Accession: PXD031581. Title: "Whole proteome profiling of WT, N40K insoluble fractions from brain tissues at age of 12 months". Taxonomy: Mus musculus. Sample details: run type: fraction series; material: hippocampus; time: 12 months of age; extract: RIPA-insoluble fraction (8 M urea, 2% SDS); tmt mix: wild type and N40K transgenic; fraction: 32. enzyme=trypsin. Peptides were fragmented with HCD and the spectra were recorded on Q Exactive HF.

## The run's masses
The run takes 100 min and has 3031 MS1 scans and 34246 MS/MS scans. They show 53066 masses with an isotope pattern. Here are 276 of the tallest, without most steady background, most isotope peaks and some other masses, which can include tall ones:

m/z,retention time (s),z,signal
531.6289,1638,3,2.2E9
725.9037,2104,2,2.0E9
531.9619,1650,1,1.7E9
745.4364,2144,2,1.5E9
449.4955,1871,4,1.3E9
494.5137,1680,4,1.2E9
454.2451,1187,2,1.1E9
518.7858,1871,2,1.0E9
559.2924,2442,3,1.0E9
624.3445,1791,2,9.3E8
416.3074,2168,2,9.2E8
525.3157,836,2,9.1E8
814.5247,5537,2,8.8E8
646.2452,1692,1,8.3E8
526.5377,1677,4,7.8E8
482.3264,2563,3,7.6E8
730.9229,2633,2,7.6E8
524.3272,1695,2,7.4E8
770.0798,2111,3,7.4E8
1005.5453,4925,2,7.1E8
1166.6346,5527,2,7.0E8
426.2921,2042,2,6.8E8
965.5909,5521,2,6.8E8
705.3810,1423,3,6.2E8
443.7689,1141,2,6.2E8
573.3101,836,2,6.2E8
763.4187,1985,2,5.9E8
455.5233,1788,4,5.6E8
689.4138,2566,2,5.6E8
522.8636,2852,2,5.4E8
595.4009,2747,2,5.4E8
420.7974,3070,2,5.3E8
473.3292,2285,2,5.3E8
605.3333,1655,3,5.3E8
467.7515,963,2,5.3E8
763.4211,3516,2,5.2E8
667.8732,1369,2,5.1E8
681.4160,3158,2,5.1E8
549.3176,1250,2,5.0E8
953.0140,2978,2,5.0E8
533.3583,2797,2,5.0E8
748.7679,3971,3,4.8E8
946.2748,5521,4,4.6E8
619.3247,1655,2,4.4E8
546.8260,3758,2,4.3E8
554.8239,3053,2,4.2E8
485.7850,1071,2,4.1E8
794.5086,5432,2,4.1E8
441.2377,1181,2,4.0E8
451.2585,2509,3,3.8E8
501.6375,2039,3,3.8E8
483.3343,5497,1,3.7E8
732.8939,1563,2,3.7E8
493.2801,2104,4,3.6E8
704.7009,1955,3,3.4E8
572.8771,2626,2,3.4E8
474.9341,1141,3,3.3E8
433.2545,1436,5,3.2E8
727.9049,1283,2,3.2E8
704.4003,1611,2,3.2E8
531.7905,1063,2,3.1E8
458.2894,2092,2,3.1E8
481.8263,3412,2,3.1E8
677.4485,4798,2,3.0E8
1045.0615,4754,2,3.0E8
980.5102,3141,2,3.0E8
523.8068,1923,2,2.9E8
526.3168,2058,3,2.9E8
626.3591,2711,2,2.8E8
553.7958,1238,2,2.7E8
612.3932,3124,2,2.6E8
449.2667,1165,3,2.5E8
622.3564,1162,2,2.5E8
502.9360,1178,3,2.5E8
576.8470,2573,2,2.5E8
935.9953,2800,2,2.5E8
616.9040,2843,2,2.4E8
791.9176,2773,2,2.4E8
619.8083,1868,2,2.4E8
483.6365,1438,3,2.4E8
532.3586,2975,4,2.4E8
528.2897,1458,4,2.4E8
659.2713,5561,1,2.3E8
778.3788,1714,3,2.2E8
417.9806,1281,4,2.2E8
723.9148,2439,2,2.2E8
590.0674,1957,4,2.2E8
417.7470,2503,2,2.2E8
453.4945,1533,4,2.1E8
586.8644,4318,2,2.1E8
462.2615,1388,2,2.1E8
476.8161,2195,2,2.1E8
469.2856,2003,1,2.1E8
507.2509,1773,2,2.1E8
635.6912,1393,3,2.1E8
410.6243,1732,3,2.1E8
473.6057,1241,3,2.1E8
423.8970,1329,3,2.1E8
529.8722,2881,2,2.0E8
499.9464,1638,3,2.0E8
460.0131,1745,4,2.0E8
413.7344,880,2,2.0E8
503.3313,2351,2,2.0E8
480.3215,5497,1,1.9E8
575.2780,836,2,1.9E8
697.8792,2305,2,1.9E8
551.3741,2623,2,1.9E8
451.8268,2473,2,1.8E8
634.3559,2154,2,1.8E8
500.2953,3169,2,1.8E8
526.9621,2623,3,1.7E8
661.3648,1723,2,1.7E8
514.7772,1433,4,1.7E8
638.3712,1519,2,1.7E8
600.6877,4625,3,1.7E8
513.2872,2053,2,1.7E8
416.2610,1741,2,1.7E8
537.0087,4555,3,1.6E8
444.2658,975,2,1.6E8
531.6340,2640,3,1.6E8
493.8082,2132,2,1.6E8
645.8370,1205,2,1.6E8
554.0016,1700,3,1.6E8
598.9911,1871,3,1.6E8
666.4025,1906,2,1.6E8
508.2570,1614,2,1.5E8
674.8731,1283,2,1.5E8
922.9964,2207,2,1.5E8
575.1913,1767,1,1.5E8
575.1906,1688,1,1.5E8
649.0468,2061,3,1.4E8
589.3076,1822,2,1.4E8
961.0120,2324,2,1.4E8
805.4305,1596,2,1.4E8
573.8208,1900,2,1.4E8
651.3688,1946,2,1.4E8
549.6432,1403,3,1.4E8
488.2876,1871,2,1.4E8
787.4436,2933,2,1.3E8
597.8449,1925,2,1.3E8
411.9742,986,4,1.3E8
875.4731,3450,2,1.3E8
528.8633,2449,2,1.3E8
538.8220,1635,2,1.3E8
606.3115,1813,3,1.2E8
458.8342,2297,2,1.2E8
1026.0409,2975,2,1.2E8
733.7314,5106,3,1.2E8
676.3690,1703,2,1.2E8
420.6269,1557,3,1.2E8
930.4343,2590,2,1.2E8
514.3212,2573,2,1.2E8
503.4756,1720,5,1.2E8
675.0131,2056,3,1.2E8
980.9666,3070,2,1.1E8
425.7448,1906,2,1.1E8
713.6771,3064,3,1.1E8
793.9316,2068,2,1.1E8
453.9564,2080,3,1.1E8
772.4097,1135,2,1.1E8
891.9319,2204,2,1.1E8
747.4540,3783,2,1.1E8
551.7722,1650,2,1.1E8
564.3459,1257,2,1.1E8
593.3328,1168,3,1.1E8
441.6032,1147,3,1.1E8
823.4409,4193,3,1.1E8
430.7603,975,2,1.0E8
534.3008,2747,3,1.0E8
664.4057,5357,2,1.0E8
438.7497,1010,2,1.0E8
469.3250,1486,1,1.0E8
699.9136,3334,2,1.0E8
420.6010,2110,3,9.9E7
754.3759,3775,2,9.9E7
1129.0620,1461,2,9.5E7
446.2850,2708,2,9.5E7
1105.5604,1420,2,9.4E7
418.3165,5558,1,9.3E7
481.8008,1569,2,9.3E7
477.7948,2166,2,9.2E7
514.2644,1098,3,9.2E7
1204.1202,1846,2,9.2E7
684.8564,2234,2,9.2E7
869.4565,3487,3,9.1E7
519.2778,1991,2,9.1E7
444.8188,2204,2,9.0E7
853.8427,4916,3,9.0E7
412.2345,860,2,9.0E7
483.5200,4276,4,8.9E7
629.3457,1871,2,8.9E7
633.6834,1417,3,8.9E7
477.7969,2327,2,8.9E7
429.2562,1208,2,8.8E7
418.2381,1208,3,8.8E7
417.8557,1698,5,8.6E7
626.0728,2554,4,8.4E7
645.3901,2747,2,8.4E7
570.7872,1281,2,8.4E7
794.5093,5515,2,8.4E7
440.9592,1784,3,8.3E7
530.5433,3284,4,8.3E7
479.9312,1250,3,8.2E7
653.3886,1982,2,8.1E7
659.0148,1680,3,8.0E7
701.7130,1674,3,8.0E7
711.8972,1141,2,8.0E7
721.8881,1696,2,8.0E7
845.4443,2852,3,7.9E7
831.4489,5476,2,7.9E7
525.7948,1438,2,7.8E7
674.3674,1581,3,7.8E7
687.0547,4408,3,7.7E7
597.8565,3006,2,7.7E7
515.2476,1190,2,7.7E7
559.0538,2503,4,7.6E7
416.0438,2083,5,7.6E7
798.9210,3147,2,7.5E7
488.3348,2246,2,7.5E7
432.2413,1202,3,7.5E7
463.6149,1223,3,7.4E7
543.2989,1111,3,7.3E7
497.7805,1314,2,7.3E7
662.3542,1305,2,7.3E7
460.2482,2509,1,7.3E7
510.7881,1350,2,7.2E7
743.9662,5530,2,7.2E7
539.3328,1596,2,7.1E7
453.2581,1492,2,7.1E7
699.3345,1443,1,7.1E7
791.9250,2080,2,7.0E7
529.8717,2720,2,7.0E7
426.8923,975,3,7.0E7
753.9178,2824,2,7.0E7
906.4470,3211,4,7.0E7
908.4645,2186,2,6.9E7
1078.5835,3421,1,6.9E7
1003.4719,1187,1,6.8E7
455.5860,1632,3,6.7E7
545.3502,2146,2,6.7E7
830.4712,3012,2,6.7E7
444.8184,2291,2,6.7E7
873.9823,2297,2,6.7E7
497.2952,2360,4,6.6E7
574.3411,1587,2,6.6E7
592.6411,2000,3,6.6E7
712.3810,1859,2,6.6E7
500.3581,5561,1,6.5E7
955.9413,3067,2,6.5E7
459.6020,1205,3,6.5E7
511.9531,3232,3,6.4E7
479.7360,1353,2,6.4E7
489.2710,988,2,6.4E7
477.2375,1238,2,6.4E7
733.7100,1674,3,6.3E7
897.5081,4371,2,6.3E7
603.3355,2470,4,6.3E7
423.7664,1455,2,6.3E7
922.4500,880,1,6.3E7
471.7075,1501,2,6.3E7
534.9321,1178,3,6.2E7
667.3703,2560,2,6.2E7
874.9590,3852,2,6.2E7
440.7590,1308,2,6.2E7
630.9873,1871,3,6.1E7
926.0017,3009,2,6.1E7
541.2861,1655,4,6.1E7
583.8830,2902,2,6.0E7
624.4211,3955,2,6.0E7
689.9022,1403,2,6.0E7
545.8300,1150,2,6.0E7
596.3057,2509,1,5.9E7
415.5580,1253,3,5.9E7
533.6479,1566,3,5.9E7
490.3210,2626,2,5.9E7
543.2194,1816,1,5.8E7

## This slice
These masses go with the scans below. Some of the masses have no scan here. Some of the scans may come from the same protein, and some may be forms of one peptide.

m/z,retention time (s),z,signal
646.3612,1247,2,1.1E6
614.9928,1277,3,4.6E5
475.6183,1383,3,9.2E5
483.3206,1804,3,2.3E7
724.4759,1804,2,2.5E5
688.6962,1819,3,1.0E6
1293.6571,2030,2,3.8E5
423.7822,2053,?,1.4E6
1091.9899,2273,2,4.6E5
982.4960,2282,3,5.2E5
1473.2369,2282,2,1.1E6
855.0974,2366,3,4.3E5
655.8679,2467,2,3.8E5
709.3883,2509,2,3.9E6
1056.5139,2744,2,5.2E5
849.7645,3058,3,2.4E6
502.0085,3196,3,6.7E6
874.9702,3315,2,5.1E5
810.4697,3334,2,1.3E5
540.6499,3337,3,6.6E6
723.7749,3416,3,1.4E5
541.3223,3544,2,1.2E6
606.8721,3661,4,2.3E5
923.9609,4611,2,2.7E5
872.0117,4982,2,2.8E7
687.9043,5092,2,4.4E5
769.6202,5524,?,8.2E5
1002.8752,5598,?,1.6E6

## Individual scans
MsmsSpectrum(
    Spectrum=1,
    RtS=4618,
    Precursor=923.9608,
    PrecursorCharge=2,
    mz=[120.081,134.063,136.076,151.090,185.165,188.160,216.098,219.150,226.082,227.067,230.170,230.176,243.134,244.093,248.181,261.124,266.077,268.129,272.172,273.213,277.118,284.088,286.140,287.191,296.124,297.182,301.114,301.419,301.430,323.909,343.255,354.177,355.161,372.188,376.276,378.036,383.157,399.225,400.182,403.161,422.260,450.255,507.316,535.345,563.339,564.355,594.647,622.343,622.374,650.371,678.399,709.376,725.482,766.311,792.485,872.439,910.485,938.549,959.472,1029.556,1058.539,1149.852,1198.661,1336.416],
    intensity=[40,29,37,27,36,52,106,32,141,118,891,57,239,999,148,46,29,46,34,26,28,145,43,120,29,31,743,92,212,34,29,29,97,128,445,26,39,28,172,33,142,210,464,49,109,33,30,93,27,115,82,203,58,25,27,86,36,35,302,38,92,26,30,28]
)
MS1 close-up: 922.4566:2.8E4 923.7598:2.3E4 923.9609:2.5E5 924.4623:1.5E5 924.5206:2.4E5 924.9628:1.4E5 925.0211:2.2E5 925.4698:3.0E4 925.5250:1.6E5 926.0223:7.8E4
Possible identities: {"NEGVIEFVSYSDMK(tmt)": 0.99}
From: Serine/arginine-rich splicing factor 4 (Srsf4, Q8VE97)
Ions assigned: imm F 120.081, imm Y 136.076, a2 216.098, b2-H2O 226.082, b2-NH3 227.067, cleaved tag 230.170, internal IE 243.134, b2 244.093, internal EGV-H2O 268.129, internal EF 277.118, b3-NH3 284.088, internal EGV 286.140, b3 301.114, a4 372.188, y1 376.276, b4-NH3 383.157, internal EGVI 399.225, b4 400.182, y2 507.316, y3 622.343, y4 709.376, y5 872.439, y6 959.472, y7 1058.539

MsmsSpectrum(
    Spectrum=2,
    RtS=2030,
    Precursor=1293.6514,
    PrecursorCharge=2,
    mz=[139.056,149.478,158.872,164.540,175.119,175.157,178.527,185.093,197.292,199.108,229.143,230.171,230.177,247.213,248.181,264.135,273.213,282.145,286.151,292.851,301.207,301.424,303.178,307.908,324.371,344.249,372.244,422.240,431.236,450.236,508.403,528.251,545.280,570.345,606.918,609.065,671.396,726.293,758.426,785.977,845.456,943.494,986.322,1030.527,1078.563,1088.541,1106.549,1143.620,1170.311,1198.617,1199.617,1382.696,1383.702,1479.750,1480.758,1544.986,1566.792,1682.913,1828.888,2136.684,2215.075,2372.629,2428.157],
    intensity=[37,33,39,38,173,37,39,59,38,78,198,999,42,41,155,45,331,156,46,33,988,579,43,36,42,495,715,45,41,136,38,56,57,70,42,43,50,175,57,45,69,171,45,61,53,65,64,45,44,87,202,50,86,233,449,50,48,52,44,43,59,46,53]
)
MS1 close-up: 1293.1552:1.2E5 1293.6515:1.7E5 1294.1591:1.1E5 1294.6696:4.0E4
Possible identities: {"(tmt)-AAPTTSSSSSPPSPASPTSLNQGAR as its M+1 isotope": 0.99}
From: Sickle tail protein (Skt, A2AQ25)
Ions assigned: y1 175.119, internal SP 185.093, internal PT 199.108, cleaved tag 230.171, internal SPP-H2O 264.135, a1 273.213, internal SPP 282.145, y3-NH3 286.151, b1 301.207, y3 303.178, a2 344.249, b2 372.244, y4 431.236, internal PPSPA 450.236, y5-NH3 528.251, y5 545.280, b4 570.345, b5 671.396, b6 758.426, b7 845.456, y9 943.494, y10 1030.527, a10 1078.563, b10-H2O 1088.541, b10 1106.549, y12 1198.617, y12 13C 1199.617, y14 1382.696, y14 13C 1383.702, y15 1479.750, y15 13C 1480.758, y16 1566.792

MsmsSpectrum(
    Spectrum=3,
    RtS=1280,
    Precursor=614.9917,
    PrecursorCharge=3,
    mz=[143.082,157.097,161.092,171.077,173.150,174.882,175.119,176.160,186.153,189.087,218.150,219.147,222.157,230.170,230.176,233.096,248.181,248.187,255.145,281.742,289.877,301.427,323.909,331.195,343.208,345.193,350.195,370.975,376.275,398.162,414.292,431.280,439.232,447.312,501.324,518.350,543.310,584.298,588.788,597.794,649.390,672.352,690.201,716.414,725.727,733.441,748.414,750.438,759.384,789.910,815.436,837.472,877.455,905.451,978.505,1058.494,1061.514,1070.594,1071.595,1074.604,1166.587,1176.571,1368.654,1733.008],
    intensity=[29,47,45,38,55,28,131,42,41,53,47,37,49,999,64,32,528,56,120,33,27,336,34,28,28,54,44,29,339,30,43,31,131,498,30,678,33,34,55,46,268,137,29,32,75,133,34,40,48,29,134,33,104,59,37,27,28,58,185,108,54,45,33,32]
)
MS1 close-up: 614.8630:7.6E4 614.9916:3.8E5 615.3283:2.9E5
Possible identities: {"(tmt)-SRSESETSTMAAK(tmt)": 0.99}
From: Protein ARK2N (Ark2n, Q8BH50)
Ions assigned: cleaved tag 230.170, b4++ 345.193, y1 376.275, y2 447.312, y3-NH3 501.324, y3 518.350, b3-NH3 543.310, b9-H2O++ 588.788, b9++ 597.794, y4 649.390, b4-NH3 672.352, y5 750.438, b5-NH3 759.384, y6 837.472, a6 877.455, b6 905.451, b9-H2O 1176.571

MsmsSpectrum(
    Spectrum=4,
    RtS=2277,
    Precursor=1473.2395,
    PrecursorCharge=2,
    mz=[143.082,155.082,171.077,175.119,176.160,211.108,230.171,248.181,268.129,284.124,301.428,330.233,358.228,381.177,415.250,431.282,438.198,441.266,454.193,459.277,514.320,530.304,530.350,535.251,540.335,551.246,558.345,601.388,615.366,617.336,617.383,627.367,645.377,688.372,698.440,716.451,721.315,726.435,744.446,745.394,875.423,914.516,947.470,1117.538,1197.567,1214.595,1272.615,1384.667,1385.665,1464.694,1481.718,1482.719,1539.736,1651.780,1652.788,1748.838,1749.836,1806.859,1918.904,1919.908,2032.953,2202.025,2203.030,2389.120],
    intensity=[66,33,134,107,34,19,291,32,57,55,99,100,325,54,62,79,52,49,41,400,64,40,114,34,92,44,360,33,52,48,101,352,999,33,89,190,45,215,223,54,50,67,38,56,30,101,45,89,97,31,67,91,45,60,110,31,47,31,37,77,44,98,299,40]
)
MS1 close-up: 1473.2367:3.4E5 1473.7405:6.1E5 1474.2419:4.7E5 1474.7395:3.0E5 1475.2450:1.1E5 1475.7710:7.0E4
Possible identities: {"(tmt)-QTVSVP(ox)GP(ox)P(ox)GPP(ox)GPP(ox)GPP(ox)GAMGASAGQVR": 0.70, "something else": 0.30}
From: Collagen alpha-1(XVIII) chain (Col18a1, P39061), if the peptide is right
Ions assigned: internal P(ox)G-CO 143.082, internal GP 155.082, internal P(ox)G 171.077, y1 175.119, internal PP(ox) 211.108, cleaved tag 230.171, internal P(ox)GP 268.129, internal P(ox)GP(ox) 284.124, a1 330.233, b1 358.228, internal P(ox)P(ox)GP 381.177, a2 431.282, internal P(ox)GPP(ox)G 438.198, b2-H2O 441.266, internal P(ox)GP(ox)P(ox)G 454.193, b2 459.277, y5 530.304, a3 530.350, internal P(ox)GPP(ox)GP 535.251, b3-H2O 540.335, internal P(ox)GP(ox)P(ox)GP 551.246, b3 558.345, y6 617.336, a4 617.383, b4-H2O 627.367, b4 645.377, y7 688.372, a5 716.451, b5-H2O 726.435, b5 744.446, y8 745.394, b7 914.516, y10 947.470, y12 1117.538, y13-NH3 1197.567, y13 1214.595, y15 1384.667, y15 13C 1385.665, y16 1481.718, y16 13C 1482.719, y18 1651.780, y18 13C 1652.788, y19 1748.838, y19 13C 1749.836, y21 1918.904, y21 13C 1919.908, y24 2202.025

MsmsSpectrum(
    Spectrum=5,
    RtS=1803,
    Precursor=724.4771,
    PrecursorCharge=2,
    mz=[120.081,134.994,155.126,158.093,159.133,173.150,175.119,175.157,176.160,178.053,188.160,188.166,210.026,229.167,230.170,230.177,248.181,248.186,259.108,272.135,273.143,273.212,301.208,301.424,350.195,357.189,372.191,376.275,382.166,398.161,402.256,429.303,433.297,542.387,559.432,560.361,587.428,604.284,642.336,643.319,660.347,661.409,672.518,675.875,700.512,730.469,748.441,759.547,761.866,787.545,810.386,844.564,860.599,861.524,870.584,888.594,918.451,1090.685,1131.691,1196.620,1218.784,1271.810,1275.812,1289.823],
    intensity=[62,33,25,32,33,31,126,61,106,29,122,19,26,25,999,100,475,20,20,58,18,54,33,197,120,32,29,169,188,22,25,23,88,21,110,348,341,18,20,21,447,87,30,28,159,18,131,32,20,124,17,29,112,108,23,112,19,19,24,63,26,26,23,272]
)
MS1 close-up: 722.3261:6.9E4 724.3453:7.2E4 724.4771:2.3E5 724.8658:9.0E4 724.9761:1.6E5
Possible identities: {"(tmt)-K(tmt)LSTPSK(tmt)": 0.95}
From: Arf-GAP with GTPase, ANK repeat and PH domain-containing protein 2 (Agap2, Q3UHD9)
Ions assigned: cleaved tag 230.170, y1 376.275, a1 559.432, y3 560.361, b1 587.428, y4 661.409, a2 672.518, b2 700.512, y5 748.441, a3 759.547, b3 787.545, a4 860.599, y6 861.524, b4-H2O 870.584, b4 888.594

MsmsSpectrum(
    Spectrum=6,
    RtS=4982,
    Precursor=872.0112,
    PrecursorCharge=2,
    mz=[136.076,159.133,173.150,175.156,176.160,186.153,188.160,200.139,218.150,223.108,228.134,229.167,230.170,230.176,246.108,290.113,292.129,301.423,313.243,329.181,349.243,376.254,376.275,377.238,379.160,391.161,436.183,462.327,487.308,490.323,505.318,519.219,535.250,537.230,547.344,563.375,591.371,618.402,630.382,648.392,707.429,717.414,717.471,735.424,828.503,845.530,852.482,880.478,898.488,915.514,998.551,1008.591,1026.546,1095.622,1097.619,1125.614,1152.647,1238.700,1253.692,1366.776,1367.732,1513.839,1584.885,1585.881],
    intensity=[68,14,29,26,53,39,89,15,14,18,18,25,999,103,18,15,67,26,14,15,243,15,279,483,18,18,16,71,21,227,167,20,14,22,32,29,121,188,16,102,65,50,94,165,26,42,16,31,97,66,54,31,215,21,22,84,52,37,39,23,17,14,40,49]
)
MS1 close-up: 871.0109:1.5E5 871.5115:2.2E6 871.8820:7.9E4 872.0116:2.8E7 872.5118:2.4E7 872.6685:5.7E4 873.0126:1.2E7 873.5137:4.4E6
Possible identities: {"(tmt)-FLTGSYQVLEK(tmt)": 0.99}
From: Arf-GAP with GTPase, ANK repeat and PH domain-containing protein 2 (Agap2, Q3UHD9)
Ions assigned: imm Y 136.076, internal QV-CO 200.139, internal QV 228.134, cleaved tag 230.170, internal TGS 246.108, internal YQ 292.129, a1 349.243, y1 376.275, b1 377.238, internal SYQ 379.160, internal GSYQ 436.183, a2 462.327, y2-H2O 487.308, b2 490.323, y2 505.318, a3 563.375, b3 591.371, y3 618.402, b4-H2O 630.382, b4 648.392, a5 707.429, b5-H2O 717.414, y4 717.471, b5 735.424, y5-NH3 828.503, y5 845.530, b6-H2O 880.478, b6 898.488, a7 998.551, y6 1008.591, b7 1026.546, y7 1095.622, a8 1097.619, b8 1125.614, y8 1152.647, b9 1238.700, y9 1253.692, y10 1366.776, b10 1367.732

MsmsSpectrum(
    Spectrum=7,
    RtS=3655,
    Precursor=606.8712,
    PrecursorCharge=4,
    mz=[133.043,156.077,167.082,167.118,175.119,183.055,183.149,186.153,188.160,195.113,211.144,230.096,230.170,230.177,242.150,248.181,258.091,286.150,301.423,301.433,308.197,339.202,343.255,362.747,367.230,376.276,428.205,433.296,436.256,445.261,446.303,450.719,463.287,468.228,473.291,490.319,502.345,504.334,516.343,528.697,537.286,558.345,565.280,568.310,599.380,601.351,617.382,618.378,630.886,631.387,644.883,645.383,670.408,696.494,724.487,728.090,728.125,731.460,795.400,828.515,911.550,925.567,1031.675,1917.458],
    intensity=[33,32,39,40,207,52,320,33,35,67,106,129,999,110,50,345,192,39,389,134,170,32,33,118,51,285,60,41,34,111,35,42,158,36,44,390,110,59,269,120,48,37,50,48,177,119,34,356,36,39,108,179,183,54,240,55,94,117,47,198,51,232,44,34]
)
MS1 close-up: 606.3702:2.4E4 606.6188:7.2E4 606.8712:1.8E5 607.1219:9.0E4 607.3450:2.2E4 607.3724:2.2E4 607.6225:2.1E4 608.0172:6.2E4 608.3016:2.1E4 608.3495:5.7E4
Possible identities: {"(tmt)-HK(tmt)PPLPC(cam)PLPPLQNK(tmt) as its M+1 isotope": 0.99}
From: Transcription factor 20 (Tcf20, Q9EPQ8)
Ions assigned: imm C(cam) 133.043, cleaved tag 230.170, internal PPL 308.197, internal PLQ 339.202, b2++ 362.747, b1 367.230, y1 376.276, internal PPLQ 436.256, y6++ 463.287, internal PLPC(cam) 468.228, y2-NH3 473.291, y2 490.319, b5++ 516.343, internal PPLPC(cam) 565.280, y3-NH3 601.351, y3 618.378, b7++ 644.883, b13+++ 645.383, a2 696.494, b2 724.487, y4 731.460, y5 828.515, y6 925.567, b5 1031.675

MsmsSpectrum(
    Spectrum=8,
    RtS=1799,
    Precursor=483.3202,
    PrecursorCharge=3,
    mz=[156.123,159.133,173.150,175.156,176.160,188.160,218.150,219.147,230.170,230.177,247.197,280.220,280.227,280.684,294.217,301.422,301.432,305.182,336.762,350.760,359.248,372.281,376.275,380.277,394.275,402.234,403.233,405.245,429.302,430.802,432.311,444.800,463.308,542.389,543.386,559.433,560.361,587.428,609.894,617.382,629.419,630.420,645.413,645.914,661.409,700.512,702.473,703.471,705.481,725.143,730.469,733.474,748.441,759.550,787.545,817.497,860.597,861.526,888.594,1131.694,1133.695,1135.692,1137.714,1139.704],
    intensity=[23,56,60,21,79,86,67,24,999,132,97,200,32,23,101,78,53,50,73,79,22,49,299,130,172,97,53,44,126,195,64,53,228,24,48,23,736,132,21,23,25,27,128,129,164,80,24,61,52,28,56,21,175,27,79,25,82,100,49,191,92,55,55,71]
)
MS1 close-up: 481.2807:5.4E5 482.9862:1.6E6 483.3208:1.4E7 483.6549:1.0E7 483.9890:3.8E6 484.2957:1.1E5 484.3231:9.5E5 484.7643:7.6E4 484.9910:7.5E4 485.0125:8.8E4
Same neutral mass as scan 5, at another charge and at about the same time. Recurring here: scan 5's b2, b3, b4, y1, y3, y4, y5 and y6.
Possible identities: {"(tmt)-K(tmt)LSTPSK(tmt)": 0.99}
From: Arf-GAP with GTPase, ANK repeat and PH domain-containing protein 2 (Agap2, Q3UHD9)
Ions assigned: cleaved tag 230.170, y3++ 280.684, b1++ 294.217, b2++ 350.760, y1-NH3 359.248, y1 376.275, b3++ 394.275, b4++ 444.800, y2 463.308, a1 559.433, y3 560.361, b1 587.428, y4 661.409, b2 700.512, y5 748.441, a3 759.550, b3 787.545, a4 860.597, y6 861.526, b4 888.594

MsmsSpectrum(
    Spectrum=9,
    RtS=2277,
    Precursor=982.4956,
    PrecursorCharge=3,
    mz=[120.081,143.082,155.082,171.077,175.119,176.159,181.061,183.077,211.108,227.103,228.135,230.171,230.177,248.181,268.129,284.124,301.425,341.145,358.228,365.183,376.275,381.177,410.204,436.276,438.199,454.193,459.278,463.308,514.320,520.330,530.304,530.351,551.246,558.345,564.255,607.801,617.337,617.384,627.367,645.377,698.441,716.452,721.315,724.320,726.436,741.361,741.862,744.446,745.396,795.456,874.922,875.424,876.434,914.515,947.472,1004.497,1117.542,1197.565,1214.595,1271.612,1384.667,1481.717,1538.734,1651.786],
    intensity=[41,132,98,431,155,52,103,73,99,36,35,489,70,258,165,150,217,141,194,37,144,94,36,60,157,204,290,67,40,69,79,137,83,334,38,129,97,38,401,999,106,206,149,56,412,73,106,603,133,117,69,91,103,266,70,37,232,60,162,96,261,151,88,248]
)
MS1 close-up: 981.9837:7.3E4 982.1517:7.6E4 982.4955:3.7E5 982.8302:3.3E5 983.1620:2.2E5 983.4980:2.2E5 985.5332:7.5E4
Possible identities: {"(tmt)-QTVSVP(ox)GP(ox)P(ox)GPP(ox)GPP(ox)GPP(ox)GAMGASAGQVR": 0.65, "(tmt)-QTVSVP(ox)GPP(ox)GP(ox)P(ox)GPP(ox)GPP(ox)GAMGASAGQVR": 0.05, "something else": 0.30}
From: Collagen alpha-1(XVIII) chain (Col18a1, P39061), if the peptide is right
Ions assigned for the leading candidate: internal P(ox)G-CO 143.082, internal GP 155.082, internal P(ox)G 171.077, y1 175.119, internal PP(ox) 211.108, internal P(ox)P(ox) 227.103, internal QV 228.135, cleaved tag 230.171, internal P(ox)GP 268.129, internal P(ox)GP(ox) 284.124, internal GP(ox)P(ox)G 341.145, b1 358.228, internal PP(ox)GP 365.183, internal P(ox)P(ox)GP 381.177, internal P(ox)GPP(ox)G 438.199, internal P(ox)GP(ox)P(ox)G 454.193, b2 459.278, y5 530.304, a3 530.351, internal P(ox)GP(ox)P(ox)GP 551.246, b3 558.345, y13++ 607.801, y6 617.337, a4 617.384, b4-H2O 627.367, b4 645.377, a5 716.452, b5-H2O 726.436, y16++ 741.361, y16++ 13C 741.862, b5 744.446, y8 745.396, y19++ 874.922, y19++ 13C 875.424, y9 876.434, b7 914.515, y10 947.472, y11 1004.497, y12 1117.542, y13-NH3 1197.565, y13 1214.595, y14 1271.612, y15 1384.667, y16 1481.717, y17 1538.734, y18 1651.786

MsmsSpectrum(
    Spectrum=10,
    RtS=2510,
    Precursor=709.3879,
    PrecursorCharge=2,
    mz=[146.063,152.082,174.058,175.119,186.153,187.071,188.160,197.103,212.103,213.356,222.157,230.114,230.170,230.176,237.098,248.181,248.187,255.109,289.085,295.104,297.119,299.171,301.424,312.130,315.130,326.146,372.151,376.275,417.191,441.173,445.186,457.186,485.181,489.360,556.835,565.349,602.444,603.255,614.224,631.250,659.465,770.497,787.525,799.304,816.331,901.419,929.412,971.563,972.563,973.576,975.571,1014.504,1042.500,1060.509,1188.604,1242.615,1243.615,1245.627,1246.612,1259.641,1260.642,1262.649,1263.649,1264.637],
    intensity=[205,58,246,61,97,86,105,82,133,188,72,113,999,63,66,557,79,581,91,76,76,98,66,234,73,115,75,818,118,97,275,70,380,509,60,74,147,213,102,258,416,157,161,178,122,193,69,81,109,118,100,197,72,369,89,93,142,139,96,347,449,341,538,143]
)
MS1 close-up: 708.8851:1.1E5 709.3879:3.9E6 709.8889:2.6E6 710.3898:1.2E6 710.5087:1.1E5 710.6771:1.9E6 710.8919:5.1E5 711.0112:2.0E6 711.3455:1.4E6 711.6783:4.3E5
Possible identities: {"(ac)-MDRGEQGLLK(tmt)": 0.99}
From: Isoform 2 of Tumor protein D52 (Tpd52, Q62393-2) (or a close relative)
Ions assigned: a1 146.063, b1 174.058, cleaved tag 230.170, b2 289.085, internal GEQ-H2O 297.119, internal QGL 299.171, internal GEQ 315.130, internal GEQG 372.151, y1 376.275, a3 417.191, b3 445.186, b4-NH3 485.181, y2 489.360, y8-NH3++ 556.835, y8++ 565.349, y3 602.444, a5 603.255, b5-NH3 614.224, b5 631.250, y4 659.465, y5-NH3 770.497, y5 787.525, b7-NH3 799.304, b7 816.331, a8 901.419, b8 929.412, a9 1014.504, b9 1042.500

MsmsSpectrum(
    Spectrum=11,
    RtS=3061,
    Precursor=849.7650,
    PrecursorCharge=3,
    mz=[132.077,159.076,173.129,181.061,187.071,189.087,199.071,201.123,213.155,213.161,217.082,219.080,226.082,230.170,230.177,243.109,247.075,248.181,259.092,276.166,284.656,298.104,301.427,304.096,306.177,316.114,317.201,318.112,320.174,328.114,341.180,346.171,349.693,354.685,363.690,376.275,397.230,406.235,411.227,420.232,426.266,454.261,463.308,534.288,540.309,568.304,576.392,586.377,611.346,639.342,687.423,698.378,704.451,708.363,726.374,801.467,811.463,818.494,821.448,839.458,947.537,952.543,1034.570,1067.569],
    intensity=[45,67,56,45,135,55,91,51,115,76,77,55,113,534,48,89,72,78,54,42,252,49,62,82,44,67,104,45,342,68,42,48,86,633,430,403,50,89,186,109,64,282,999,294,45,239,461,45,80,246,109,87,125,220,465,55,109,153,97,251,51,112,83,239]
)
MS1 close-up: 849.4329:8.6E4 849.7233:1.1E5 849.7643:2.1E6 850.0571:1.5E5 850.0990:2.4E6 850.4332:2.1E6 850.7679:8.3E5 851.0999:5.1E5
Possible identities: {"(tmt)-SHNASIIDMGEESENQLSK(tmt)": 0.99}
From: Calcium-dependent secretion activator 1 (Cadps, Q80TJ1)
Ions assigned: internal AS 159.076, internal SI-CO 173.129, internal GE 187.071, internal ES-CO 189.087, internal ES-H2O 199.071, internal SI 201.123, internal ES 217.082, internal DM-CO 219.080, cleaved tag 230.170, internal NQ 243.109, internal DM 247.075, internal EE 259.092, b3++ 284.656, internal GEE-H2O 298.104, internal DMG 304.096, internal GEE 316.114, b1 317.201, internal MGE 318.112, b4++ 320.174, b5-H2O++ 354.685, b5++ 363.690, y1 376.275, b6-H2O++ 411.227, b6++ 420.232, a2 426.266, b2 454.261, y2 463.308, b8++ 534.288, a3 540.309, b3 568.304, y3 576.392, a4 611.346, b4 639.342, y4-NH3 687.423, a5 698.378, y4 704.451, b5-H2O 708.363, b5 726.374, y5-NH3 801.467, a6 811.463, y5 818.494, b6-H2O 821.448, b6 839.458, y6 947.537, b7 952.543, y7 1034.570, b8 1067.569

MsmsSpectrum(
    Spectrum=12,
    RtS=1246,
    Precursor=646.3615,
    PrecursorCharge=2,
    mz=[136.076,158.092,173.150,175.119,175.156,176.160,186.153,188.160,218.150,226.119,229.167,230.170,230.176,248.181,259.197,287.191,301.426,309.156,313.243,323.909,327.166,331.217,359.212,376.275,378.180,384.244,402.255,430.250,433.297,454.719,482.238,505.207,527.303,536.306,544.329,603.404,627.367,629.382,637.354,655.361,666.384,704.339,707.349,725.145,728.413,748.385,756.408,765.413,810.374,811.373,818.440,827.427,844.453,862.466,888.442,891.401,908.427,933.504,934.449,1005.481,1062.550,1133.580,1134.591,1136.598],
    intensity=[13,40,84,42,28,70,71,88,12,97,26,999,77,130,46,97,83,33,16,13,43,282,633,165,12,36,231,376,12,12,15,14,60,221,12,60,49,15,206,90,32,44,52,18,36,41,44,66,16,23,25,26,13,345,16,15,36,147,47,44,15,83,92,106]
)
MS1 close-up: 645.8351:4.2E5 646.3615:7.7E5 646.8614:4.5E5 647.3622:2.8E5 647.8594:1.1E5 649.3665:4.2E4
Possible identities: {"(tmt)-EAPQTC(cam)K(tmt)": 0.99}
From: Oligophrenin-1 (Ophn1, Q99J31)
Ions assigned: internal PQ 226.119, cleaved tag 230.170, internal PQT-H2O 309.156, internal PQT 327.166, a1 331.217, b1 359.212, y1 376.275, a2 402.255, b2 430.250, b3 527.303, y2 536.306, a4 627.367, y3 637.354, b4 655.361, a5 728.413, y4-NH3 748.385, b5 756.408, y4 765.413, y5-H2O 844.453, y5 862.466, y6 933.504

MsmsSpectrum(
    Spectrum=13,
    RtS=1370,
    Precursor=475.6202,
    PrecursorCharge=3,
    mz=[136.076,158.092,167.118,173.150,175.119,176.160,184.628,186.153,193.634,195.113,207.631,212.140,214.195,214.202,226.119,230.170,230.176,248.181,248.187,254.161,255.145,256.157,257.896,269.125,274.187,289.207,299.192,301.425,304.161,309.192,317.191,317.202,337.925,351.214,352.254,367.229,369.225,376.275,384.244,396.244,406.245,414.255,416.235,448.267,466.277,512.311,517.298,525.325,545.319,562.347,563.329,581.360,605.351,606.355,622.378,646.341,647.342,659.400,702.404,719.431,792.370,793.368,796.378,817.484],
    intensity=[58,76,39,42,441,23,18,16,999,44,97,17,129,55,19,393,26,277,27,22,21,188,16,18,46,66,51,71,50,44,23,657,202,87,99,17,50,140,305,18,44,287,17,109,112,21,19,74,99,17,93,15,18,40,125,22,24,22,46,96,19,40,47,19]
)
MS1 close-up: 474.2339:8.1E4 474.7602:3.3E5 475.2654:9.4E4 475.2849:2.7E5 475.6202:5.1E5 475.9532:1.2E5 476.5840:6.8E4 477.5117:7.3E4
Possible identities: {"(tmt)-SPPPPPPPPRR as its M+1 isotope": 0.99}
From: Sickle tail protein (Skt, A2AQ25)
Ions assigned: y1-NH3 158.092, y1 175.119, cleaved tag 230.170, a1 289.207, b1 317.202, internal PPR 351.214, b2-H2O 396.244, b2 414.255, internal PPPR 448.267, y4 525.325, internal PPPPR 545.319, y5-NH3 605.351, y5-NH3 13C 606.355, y5 622.378, y6-NH3 702.404, y6 719.431

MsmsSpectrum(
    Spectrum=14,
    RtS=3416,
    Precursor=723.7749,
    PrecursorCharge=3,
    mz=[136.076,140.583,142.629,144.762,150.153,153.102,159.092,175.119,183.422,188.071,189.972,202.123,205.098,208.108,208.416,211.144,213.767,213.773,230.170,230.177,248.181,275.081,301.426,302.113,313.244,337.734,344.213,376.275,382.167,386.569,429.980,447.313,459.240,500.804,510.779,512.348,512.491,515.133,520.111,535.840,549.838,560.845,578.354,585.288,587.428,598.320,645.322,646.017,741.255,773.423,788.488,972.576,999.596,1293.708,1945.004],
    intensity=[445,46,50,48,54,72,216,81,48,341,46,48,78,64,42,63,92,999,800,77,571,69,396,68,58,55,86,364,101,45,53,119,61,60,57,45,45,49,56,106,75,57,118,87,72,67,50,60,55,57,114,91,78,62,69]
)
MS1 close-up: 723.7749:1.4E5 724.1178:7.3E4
Possible identities: {"(tmt)-K(tmt)SPGNGVVPSPLMAK(tmt)": 0.90}
From: Ubiquitin carboxyl-terminal hydrolase 36 (Usp36, B1AQJ2)
Ions assigned: cleaved tag 230.170, b2++ 337.734, y1 376.275, y2 447.313, b7++ 549.838, y3 578.354, b1 587.428, y5 788.488, y7 972.576, b6 999.596

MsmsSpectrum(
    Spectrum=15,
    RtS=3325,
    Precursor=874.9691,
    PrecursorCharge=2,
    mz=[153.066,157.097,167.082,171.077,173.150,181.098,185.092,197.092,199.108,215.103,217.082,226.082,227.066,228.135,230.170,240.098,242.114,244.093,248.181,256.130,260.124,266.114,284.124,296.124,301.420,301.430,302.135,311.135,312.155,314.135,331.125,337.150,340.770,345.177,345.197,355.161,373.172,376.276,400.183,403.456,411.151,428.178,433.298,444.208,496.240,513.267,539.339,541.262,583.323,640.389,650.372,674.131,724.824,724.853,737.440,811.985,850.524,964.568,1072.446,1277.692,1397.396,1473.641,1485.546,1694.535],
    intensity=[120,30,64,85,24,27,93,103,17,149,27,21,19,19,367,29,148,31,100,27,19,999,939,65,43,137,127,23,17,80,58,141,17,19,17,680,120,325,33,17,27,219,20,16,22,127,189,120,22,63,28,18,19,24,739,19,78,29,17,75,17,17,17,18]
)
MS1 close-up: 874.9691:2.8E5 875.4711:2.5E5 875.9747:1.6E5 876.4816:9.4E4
Possible identities: {"(ac)-ATSAVPSENLPTYK(tmt)": 0.99}
From: Ras-related protein M-Ras (Mras, O08989)
Ions assigned: internal PS-CO 157.097, internal PS-H2O 167.082, internal PT-H2O 181.098, internal PS 185.092, b2-H2O 197.092, internal PT 199.108, b2 215.103, internal SE 217.082, internal EN-H2O 226.082, internal NL 228.135, cleaved tag 230.170, internal TSA-H2O 242.114, internal EN 244.093, internal TSA 260.124, b3-H2O 284.124, internal PSE-H2O 296.124, b3 302.135, internal PSE 314.135, internal SEN 331.125, a4 345.177, b4-H2O 355.161, b4 373.172, y1 376.276, internal PSEN 428.178, internal SENL 444.208, y2 539.339, internal PSENL 541.262, y3 640.389, y4 737.440, y5 850.524, y6 964.568, y9 1277.692

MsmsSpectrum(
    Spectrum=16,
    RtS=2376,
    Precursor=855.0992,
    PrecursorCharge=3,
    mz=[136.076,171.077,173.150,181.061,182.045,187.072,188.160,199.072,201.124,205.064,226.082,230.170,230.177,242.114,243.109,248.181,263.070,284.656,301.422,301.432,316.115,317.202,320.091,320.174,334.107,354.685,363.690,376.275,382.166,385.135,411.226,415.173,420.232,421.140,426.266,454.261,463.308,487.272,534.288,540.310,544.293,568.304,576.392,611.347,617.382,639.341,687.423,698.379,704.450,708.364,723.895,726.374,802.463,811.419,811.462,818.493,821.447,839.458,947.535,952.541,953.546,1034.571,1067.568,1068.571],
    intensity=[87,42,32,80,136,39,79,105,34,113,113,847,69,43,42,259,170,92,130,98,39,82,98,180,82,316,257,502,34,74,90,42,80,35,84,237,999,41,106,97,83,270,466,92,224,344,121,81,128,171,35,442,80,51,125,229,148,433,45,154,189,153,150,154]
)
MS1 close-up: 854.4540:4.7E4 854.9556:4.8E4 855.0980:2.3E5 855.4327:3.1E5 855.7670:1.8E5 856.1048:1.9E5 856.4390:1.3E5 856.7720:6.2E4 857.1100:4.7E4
Relative to scan 11, the neutral mass is about 16.00 Da heavier. The peaks in common include that scan's b8++, y1, y2, y3, y4, y5, y6 and y7.
Possible identities: {"(tmt)-SHNASIIDM(ox)GEESENQLSK(tmt)": 0.99}
From: Calcium-dependent secretion activator 1 (Cadps, Q80TJ1)
Ions assigned: internal GE 187.072, internal SI 201.124, internal M(ox)G 205.064, cleaved tag 230.170, internal NQ 243.109, internal DM(ox) 263.070, b3++ 284.656, internal GEE 316.115, b1 317.202, internal DM(ox)G 320.091, b4++ 320.174, internal M(ox)GE 334.107, b5-H2O++ 354.685, b5++ 363.690, y1 376.275, b6-H2O++ 411.226, b6++ 420.232, a2 426.266, b2 454.261, y2 463.308, b8++ 534.288, a3 540.310, b3 568.304, y3 576.392, a4 611.347, b4 639.341, y4-NH3 687.423, a5 698.379, y4 704.450, b5-H2O 708.364, b5 726.374, a6 811.462, y5 818.493, b6-H2O 821.447, b6 839.458, y6 947.535, b7 952.541, y7 1034.571, b8 1067.568, b8 13C 1068.571

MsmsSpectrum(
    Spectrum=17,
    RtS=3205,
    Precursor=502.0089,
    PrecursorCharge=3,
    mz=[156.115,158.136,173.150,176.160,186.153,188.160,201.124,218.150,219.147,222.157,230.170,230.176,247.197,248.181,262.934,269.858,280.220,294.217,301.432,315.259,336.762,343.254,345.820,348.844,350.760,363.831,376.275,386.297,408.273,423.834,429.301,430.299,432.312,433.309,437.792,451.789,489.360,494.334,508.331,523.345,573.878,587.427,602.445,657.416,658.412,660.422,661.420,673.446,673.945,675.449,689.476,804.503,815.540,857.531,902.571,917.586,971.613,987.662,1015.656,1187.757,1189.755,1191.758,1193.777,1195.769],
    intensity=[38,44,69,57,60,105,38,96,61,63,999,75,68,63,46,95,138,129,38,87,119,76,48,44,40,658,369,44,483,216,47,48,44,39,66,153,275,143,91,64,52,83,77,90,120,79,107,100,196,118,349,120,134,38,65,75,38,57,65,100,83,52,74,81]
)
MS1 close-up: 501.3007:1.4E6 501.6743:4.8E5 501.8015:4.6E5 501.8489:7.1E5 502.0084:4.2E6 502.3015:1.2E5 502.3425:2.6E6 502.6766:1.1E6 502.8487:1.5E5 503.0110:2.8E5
Possible identities: {"(tmt)-K(tmt)LDSLLK(tmt)": 0.50, "(tmt)-K(tmt)IDSLLK(tmt)": 0.30, "(tmt)-K(tmt)LDSLIK(tmt)": 0.15}
From: Sickle tail protein (Skt, A2AQ25) (or a close relative)
Ions assigned for the leading candidate: cleaved tag 230.170, b1++ 294.217, b2++ 350.760, y1 376.275, b3++ 408.273, b4++ 451.789, y2 489.360, b5++ 508.331, b1 587.427, y3 602.445, y4 689.476, y5 804.503, b3 815.540, b4 902.571, y6 917.586, a5 987.662, b5 1015.656

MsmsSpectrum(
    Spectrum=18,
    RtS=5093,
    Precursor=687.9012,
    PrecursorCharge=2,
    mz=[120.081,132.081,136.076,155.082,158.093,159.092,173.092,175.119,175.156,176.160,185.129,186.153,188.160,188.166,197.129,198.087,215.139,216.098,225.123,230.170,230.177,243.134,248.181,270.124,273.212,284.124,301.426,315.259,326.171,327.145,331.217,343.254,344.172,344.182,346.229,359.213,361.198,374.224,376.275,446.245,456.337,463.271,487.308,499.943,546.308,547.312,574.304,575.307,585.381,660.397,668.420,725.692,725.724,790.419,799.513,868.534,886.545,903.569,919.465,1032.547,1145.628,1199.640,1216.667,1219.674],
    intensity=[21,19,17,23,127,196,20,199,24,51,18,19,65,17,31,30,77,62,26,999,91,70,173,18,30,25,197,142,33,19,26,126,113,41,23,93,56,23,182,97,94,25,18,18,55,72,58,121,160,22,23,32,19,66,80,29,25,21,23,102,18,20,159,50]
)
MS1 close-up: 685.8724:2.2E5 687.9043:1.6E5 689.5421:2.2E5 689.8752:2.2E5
Possible identities: {"(tmt)-LIETLSQWR": 0.99}
From: Calmodulin-binding transcription activator 2 (Camta2, Q80Y50)
Ions assigned: y1-NH3 158.093, imm W 159.092, y1 175.119, cleaved tag 230.170, a1 315.259, internal IET-H2O 326.171, b1 343.254, y2-NH3 344.172, internal IET 344.182, y2 361.198, b2 456.337, b3 585.381, b4-H2O 668.420, y6 790.419, b5 799.513, b6-H2O 868.534, b6 886.545, y7 919.465, y8 1032.547

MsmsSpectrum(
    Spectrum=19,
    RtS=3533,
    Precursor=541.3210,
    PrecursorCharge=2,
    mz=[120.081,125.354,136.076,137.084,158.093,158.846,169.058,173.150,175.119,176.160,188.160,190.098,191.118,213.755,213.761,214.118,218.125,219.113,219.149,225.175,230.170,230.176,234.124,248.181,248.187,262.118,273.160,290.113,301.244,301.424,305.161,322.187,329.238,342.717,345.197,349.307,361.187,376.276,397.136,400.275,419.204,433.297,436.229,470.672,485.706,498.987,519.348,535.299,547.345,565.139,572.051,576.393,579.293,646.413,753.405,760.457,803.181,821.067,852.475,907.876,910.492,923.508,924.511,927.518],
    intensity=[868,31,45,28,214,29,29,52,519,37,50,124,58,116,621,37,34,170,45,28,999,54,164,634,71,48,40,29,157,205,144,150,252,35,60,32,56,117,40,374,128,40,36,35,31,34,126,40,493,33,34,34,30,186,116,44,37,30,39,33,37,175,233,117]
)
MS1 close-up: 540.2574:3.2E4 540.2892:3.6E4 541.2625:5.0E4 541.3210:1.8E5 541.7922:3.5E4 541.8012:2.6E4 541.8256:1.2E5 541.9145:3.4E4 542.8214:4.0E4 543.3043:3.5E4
Possible identities: {"(tmt)-VAFVNFR": 0.99}
From: RNA-binding protein 15 (Rbm15, Q0VBL3)
Ions assigned: imm F 120.081, y1-NH3 158.093, y1 175.119, internal AF-CO 191.118, internal VN 214.118, internal AF 219.113, cleaved tag 230.170, internal NF-CO 234.124, internal NF 262.118, a1 301.244, y2-NH3 305.161, y2 322.187, b1 329.238, internal FVN 361.187, b2 400.275, y3-NH3 419.204, y3 436.229, a3 519.348, y4 535.299, b3 547.345, b4 646.413, y6 753.405, b5 760.457

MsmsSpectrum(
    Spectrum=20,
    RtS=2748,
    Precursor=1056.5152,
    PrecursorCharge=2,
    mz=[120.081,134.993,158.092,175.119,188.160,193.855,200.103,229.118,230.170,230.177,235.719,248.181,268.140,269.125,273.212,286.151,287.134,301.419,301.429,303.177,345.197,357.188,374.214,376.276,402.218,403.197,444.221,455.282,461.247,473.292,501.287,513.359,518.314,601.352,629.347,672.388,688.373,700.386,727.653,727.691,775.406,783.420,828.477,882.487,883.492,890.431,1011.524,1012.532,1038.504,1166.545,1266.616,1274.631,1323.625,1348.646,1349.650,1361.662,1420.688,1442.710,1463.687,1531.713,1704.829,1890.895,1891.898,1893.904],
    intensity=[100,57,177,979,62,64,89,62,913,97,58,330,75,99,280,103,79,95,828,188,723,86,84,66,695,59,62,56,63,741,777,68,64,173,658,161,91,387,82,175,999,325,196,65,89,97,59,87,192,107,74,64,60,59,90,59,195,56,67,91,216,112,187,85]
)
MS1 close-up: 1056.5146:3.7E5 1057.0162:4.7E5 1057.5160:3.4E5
Possible identities: {"(tmt)-N(deam)GVQAM(ox)VEFDSVQSAQR": 0.99}
From: Heterogeneous nuclear ribonucleoprotein L (Hnrnpl, Q8R081)
Ions assigned: imm F 120.081, y1-NH3 158.092, y1 175.119, internal QA 200.103, internal VE 229.118, cleaved tag 230.170, internal QSA-H2O 269.125, y2-NH3 286.151, internal QSA 287.134, y2 303.177, b1 345.197, y3-NH3 357.188, y3 374.214, b2 402.218, y4-NH3 444.221, y4 461.247, a3 473.292, b3 501.287, a4 601.352, b4 629.347, a5 672.388, y6 688.373, b5 700.386, y7 775.406, b6-CH4SO 783.420, b7-CH4SO 882.487, y8 890.431, b8-CH4SO 1011.524, y10 1166.545, y12-CH4SO 1348.646, y12-CH4SO 13C 1349.650

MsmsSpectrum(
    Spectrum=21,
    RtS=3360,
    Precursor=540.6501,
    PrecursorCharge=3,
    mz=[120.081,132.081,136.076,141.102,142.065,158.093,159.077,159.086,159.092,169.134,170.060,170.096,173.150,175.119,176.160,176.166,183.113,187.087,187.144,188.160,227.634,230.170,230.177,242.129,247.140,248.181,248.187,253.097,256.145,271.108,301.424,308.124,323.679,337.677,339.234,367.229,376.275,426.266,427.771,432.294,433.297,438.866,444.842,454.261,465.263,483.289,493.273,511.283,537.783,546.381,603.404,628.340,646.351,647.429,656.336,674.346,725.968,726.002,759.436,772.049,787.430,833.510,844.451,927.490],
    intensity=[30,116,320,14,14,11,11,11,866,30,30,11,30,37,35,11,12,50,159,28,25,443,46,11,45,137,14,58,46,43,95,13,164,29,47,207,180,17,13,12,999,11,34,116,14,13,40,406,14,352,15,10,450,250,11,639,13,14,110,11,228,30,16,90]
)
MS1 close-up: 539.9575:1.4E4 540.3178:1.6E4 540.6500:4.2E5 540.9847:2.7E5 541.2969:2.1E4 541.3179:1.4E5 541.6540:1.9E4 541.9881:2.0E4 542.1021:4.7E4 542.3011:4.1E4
Possible identities: {"(tmt)-HSGYLWTIGK(tmt)": 0.99}
From: Calcium-dependent secretion activator 1 (Cadps, Q80TJ1)
Ions assigned: imm Y 136.076, imm W 159.092, b2++ 227.634, cleaved tag 230.170, b3-H2O++ 247.140, b3++ 256.145, internal SGY 308.124, b4++ 337.677, a1 339.234, b1 367.229, y1 376.275, a2 426.266, y2 433.297, b2 454.261, a3 483.289, b3-H2O 493.273, b3 511.283, b7++ 537.783, y3 546.381, a4 646.351, y4 647.429, b4-H2O 656.336, b4 674.346, a5 759.436, b5 787.430, y5 833.510

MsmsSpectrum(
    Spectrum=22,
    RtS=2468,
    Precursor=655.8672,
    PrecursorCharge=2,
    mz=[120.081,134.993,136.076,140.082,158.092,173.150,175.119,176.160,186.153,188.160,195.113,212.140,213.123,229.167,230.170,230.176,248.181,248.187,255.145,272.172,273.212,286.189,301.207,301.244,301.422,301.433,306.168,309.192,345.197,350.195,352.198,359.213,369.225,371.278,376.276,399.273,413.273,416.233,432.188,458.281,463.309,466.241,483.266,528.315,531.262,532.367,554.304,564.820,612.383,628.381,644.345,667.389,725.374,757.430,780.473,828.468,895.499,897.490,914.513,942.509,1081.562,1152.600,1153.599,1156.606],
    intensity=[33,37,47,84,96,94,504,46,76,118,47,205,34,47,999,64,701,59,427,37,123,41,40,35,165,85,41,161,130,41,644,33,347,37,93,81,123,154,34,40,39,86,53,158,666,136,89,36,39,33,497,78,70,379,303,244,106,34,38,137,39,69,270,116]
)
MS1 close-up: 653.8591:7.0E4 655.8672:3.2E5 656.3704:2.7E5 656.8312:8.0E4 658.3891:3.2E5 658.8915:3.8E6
Possible identities: {"(tmt)-ADDILANPPR": 0.99}
From: Collagen alpha-1(XVIII) chain (Col18a1, P39061)
Ions assigned: y1-NH3 158.092, y1 175.119, internal PP 195.113, cleaved tag 230.170, y2-NH3 255.145, y2 272.172, a1 273.212, b1 301.207, y3-NH3 352.198, y3 369.225, b2 416.233, y4-NH3 466.241, y4 483.266, b3 531.262, y5 554.304, b4 644.345, y6 667.389, b5 757.430, y7 780.473, b6 828.468, y8 895.499, a7 914.513, b7 942.509

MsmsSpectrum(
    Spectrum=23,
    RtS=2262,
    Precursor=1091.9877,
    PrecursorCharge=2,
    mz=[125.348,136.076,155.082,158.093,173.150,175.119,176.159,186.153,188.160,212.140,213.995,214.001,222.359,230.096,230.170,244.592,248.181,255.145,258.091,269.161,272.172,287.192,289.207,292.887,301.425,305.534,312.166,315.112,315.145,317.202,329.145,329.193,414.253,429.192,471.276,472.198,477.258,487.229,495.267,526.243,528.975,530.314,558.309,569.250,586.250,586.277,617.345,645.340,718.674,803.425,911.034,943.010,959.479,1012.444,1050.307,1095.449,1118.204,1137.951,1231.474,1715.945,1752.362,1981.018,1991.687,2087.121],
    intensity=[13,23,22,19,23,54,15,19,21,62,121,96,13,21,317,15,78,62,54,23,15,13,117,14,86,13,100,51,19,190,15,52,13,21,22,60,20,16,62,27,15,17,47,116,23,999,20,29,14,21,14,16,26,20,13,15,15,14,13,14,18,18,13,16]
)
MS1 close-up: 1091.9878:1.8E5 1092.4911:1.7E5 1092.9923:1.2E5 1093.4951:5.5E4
Possible identities: {"(tmt)-SPGSSWQEYGSSDPC(cam)GPR": 0.99}
From: Proline-rich coiled-coil 2B (Prrc2b, F8WHT3)
Ions assigned: imm Y 136.076, internal PG 155.082, y1-NH3 158.093, y1 175.119, internal PC(cam)-CO 230.096, cleaved tag 230.170, y2-NH3 255.145, internal PC(cam) 258.091, y2 272.172, a1 289.207, y3-NH3 312.166, internal PC(cam)G 315.112, internal WQ 315.145, b1 317.202, internal PGSS 329.145, y3 329.193, b2 414.253, b3 471.276, y4-NH3 472.198, a4 530.314, b4 558.309, y5-NH3 569.250, y5 586.277, a5 617.345, b5 645.340, b7 959.479, y10 1095.449

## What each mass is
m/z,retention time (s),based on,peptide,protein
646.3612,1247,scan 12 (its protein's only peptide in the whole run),(tmt)-EAPQTC(cam)K(tmt),Ophn1 (rests on one peptide)
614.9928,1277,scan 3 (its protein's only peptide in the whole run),(tmt)-SRSESETSTMAAK(tmt),Ark2n (rests on one peptide)
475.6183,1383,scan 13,(tmt)-SPPPPPPPPRR as its M+1 isotope,Skt
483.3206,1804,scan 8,(tmt)-K(tmt)LSTPSK(tmt),Agap2
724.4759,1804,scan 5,(tmt)-K(tmt)LSTPSK(tmt),Agap2
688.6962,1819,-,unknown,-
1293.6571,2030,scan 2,(tmt)-AAPTTSSSSSPPSPASPTSLNQGAR as its M+1 isotope,Skt
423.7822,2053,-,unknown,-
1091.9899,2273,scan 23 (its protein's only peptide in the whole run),(tmt)-SPGSSWQEYGSSDPC(cam)GPR,Prrc2b (rests on one peptide)
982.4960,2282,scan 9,(tmt)-QTVSVP(ox)GP(ox)P(ox)GPP(ox)GPP(ox)GPP(ox)GAMGASAGQVR (uncertain),"Col18a1, if the peptide is right"
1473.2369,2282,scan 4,(tmt)-QTVSVP(ox)GP(ox)P(ox)GPP(ox)GPP(ox)GPP(ox)GAMGASAGQVR (uncertain),"Col18a1, if the peptide is right"
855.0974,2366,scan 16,(tmt)-SHNASIIDM(ox)GEESENQLSK(tmt),Cadps
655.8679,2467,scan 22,(tmt)-ADDILANPPR,Col18a1
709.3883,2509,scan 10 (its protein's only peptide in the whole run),(ac)-MDRGEQGLLK(tmt),Tpd52 (or a close relative) (rests on one peptide)
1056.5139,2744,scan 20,(tmt)-N(deam)GVQAM(ox)VEFDSVQSAQR,Hnrnpl
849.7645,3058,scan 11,(tmt)-SHNASIIDMGEESENQLSK(tmt),Cadps
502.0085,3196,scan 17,(tmt)-K(tmt)LDSLLK(tmt) (I or L uncertain),Skt (or a close relative)
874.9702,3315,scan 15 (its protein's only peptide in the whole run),(ac)-ATSAVPSENLPTYK(tmt),Mras (rests on one peptide)
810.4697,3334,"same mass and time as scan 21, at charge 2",(tmt)-HSGYLWTIGK(tmt),Cadps
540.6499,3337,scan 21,(tmt)-HSGYLWTIGK(tmt),Cadps
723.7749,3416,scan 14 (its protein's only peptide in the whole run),(tmt)-K(tmt)SPGNGVVPSPLMAK(tmt),Usp36 (rests on one peptide)
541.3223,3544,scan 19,(tmt)-VAFVNFR,Rbm15
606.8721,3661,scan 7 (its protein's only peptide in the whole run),(tmt)-HK(tmt)PPLPC(cam)PLPPLQNK(tmt) as its M+1 isotope,Tcf20 (rests on one peptide)
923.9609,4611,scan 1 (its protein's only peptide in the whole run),NEGVIEFVSYSDMK(tmt),Srsf4 (rests on one peptide)
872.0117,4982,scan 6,(tmt)-FLTGSYQVLEK(tmt),Agap2
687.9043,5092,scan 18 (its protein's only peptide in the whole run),(tmt)-LIETLSQWR,Camta2 (rests on one peptide)
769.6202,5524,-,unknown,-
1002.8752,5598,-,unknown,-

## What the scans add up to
- Scans 2, 13 and 17: 3 peptides of Sickle tail protein (Skt, A2AQ25). These scans cover residues 799-805, 1049-1059 and 1890-1914 of its 1946 residues. 1 of the peptides could also come from a close relative.
- Scans 5, 6 and 8: 2 peptides of Arf-GAP with GTPase, ANK repeat and PH domain-containing protein 2 (Agap2, Q3UHD9). These scans cover residues 420-430 and 831-837 of its 1186 residues.
- Scans 11, 16 and 21: 2 peptides of Calcium-dependent secretion activator 1 (Cadps, Q80TJ1). These scans cover residues 371-389 and 522-531 of its 1355 residues.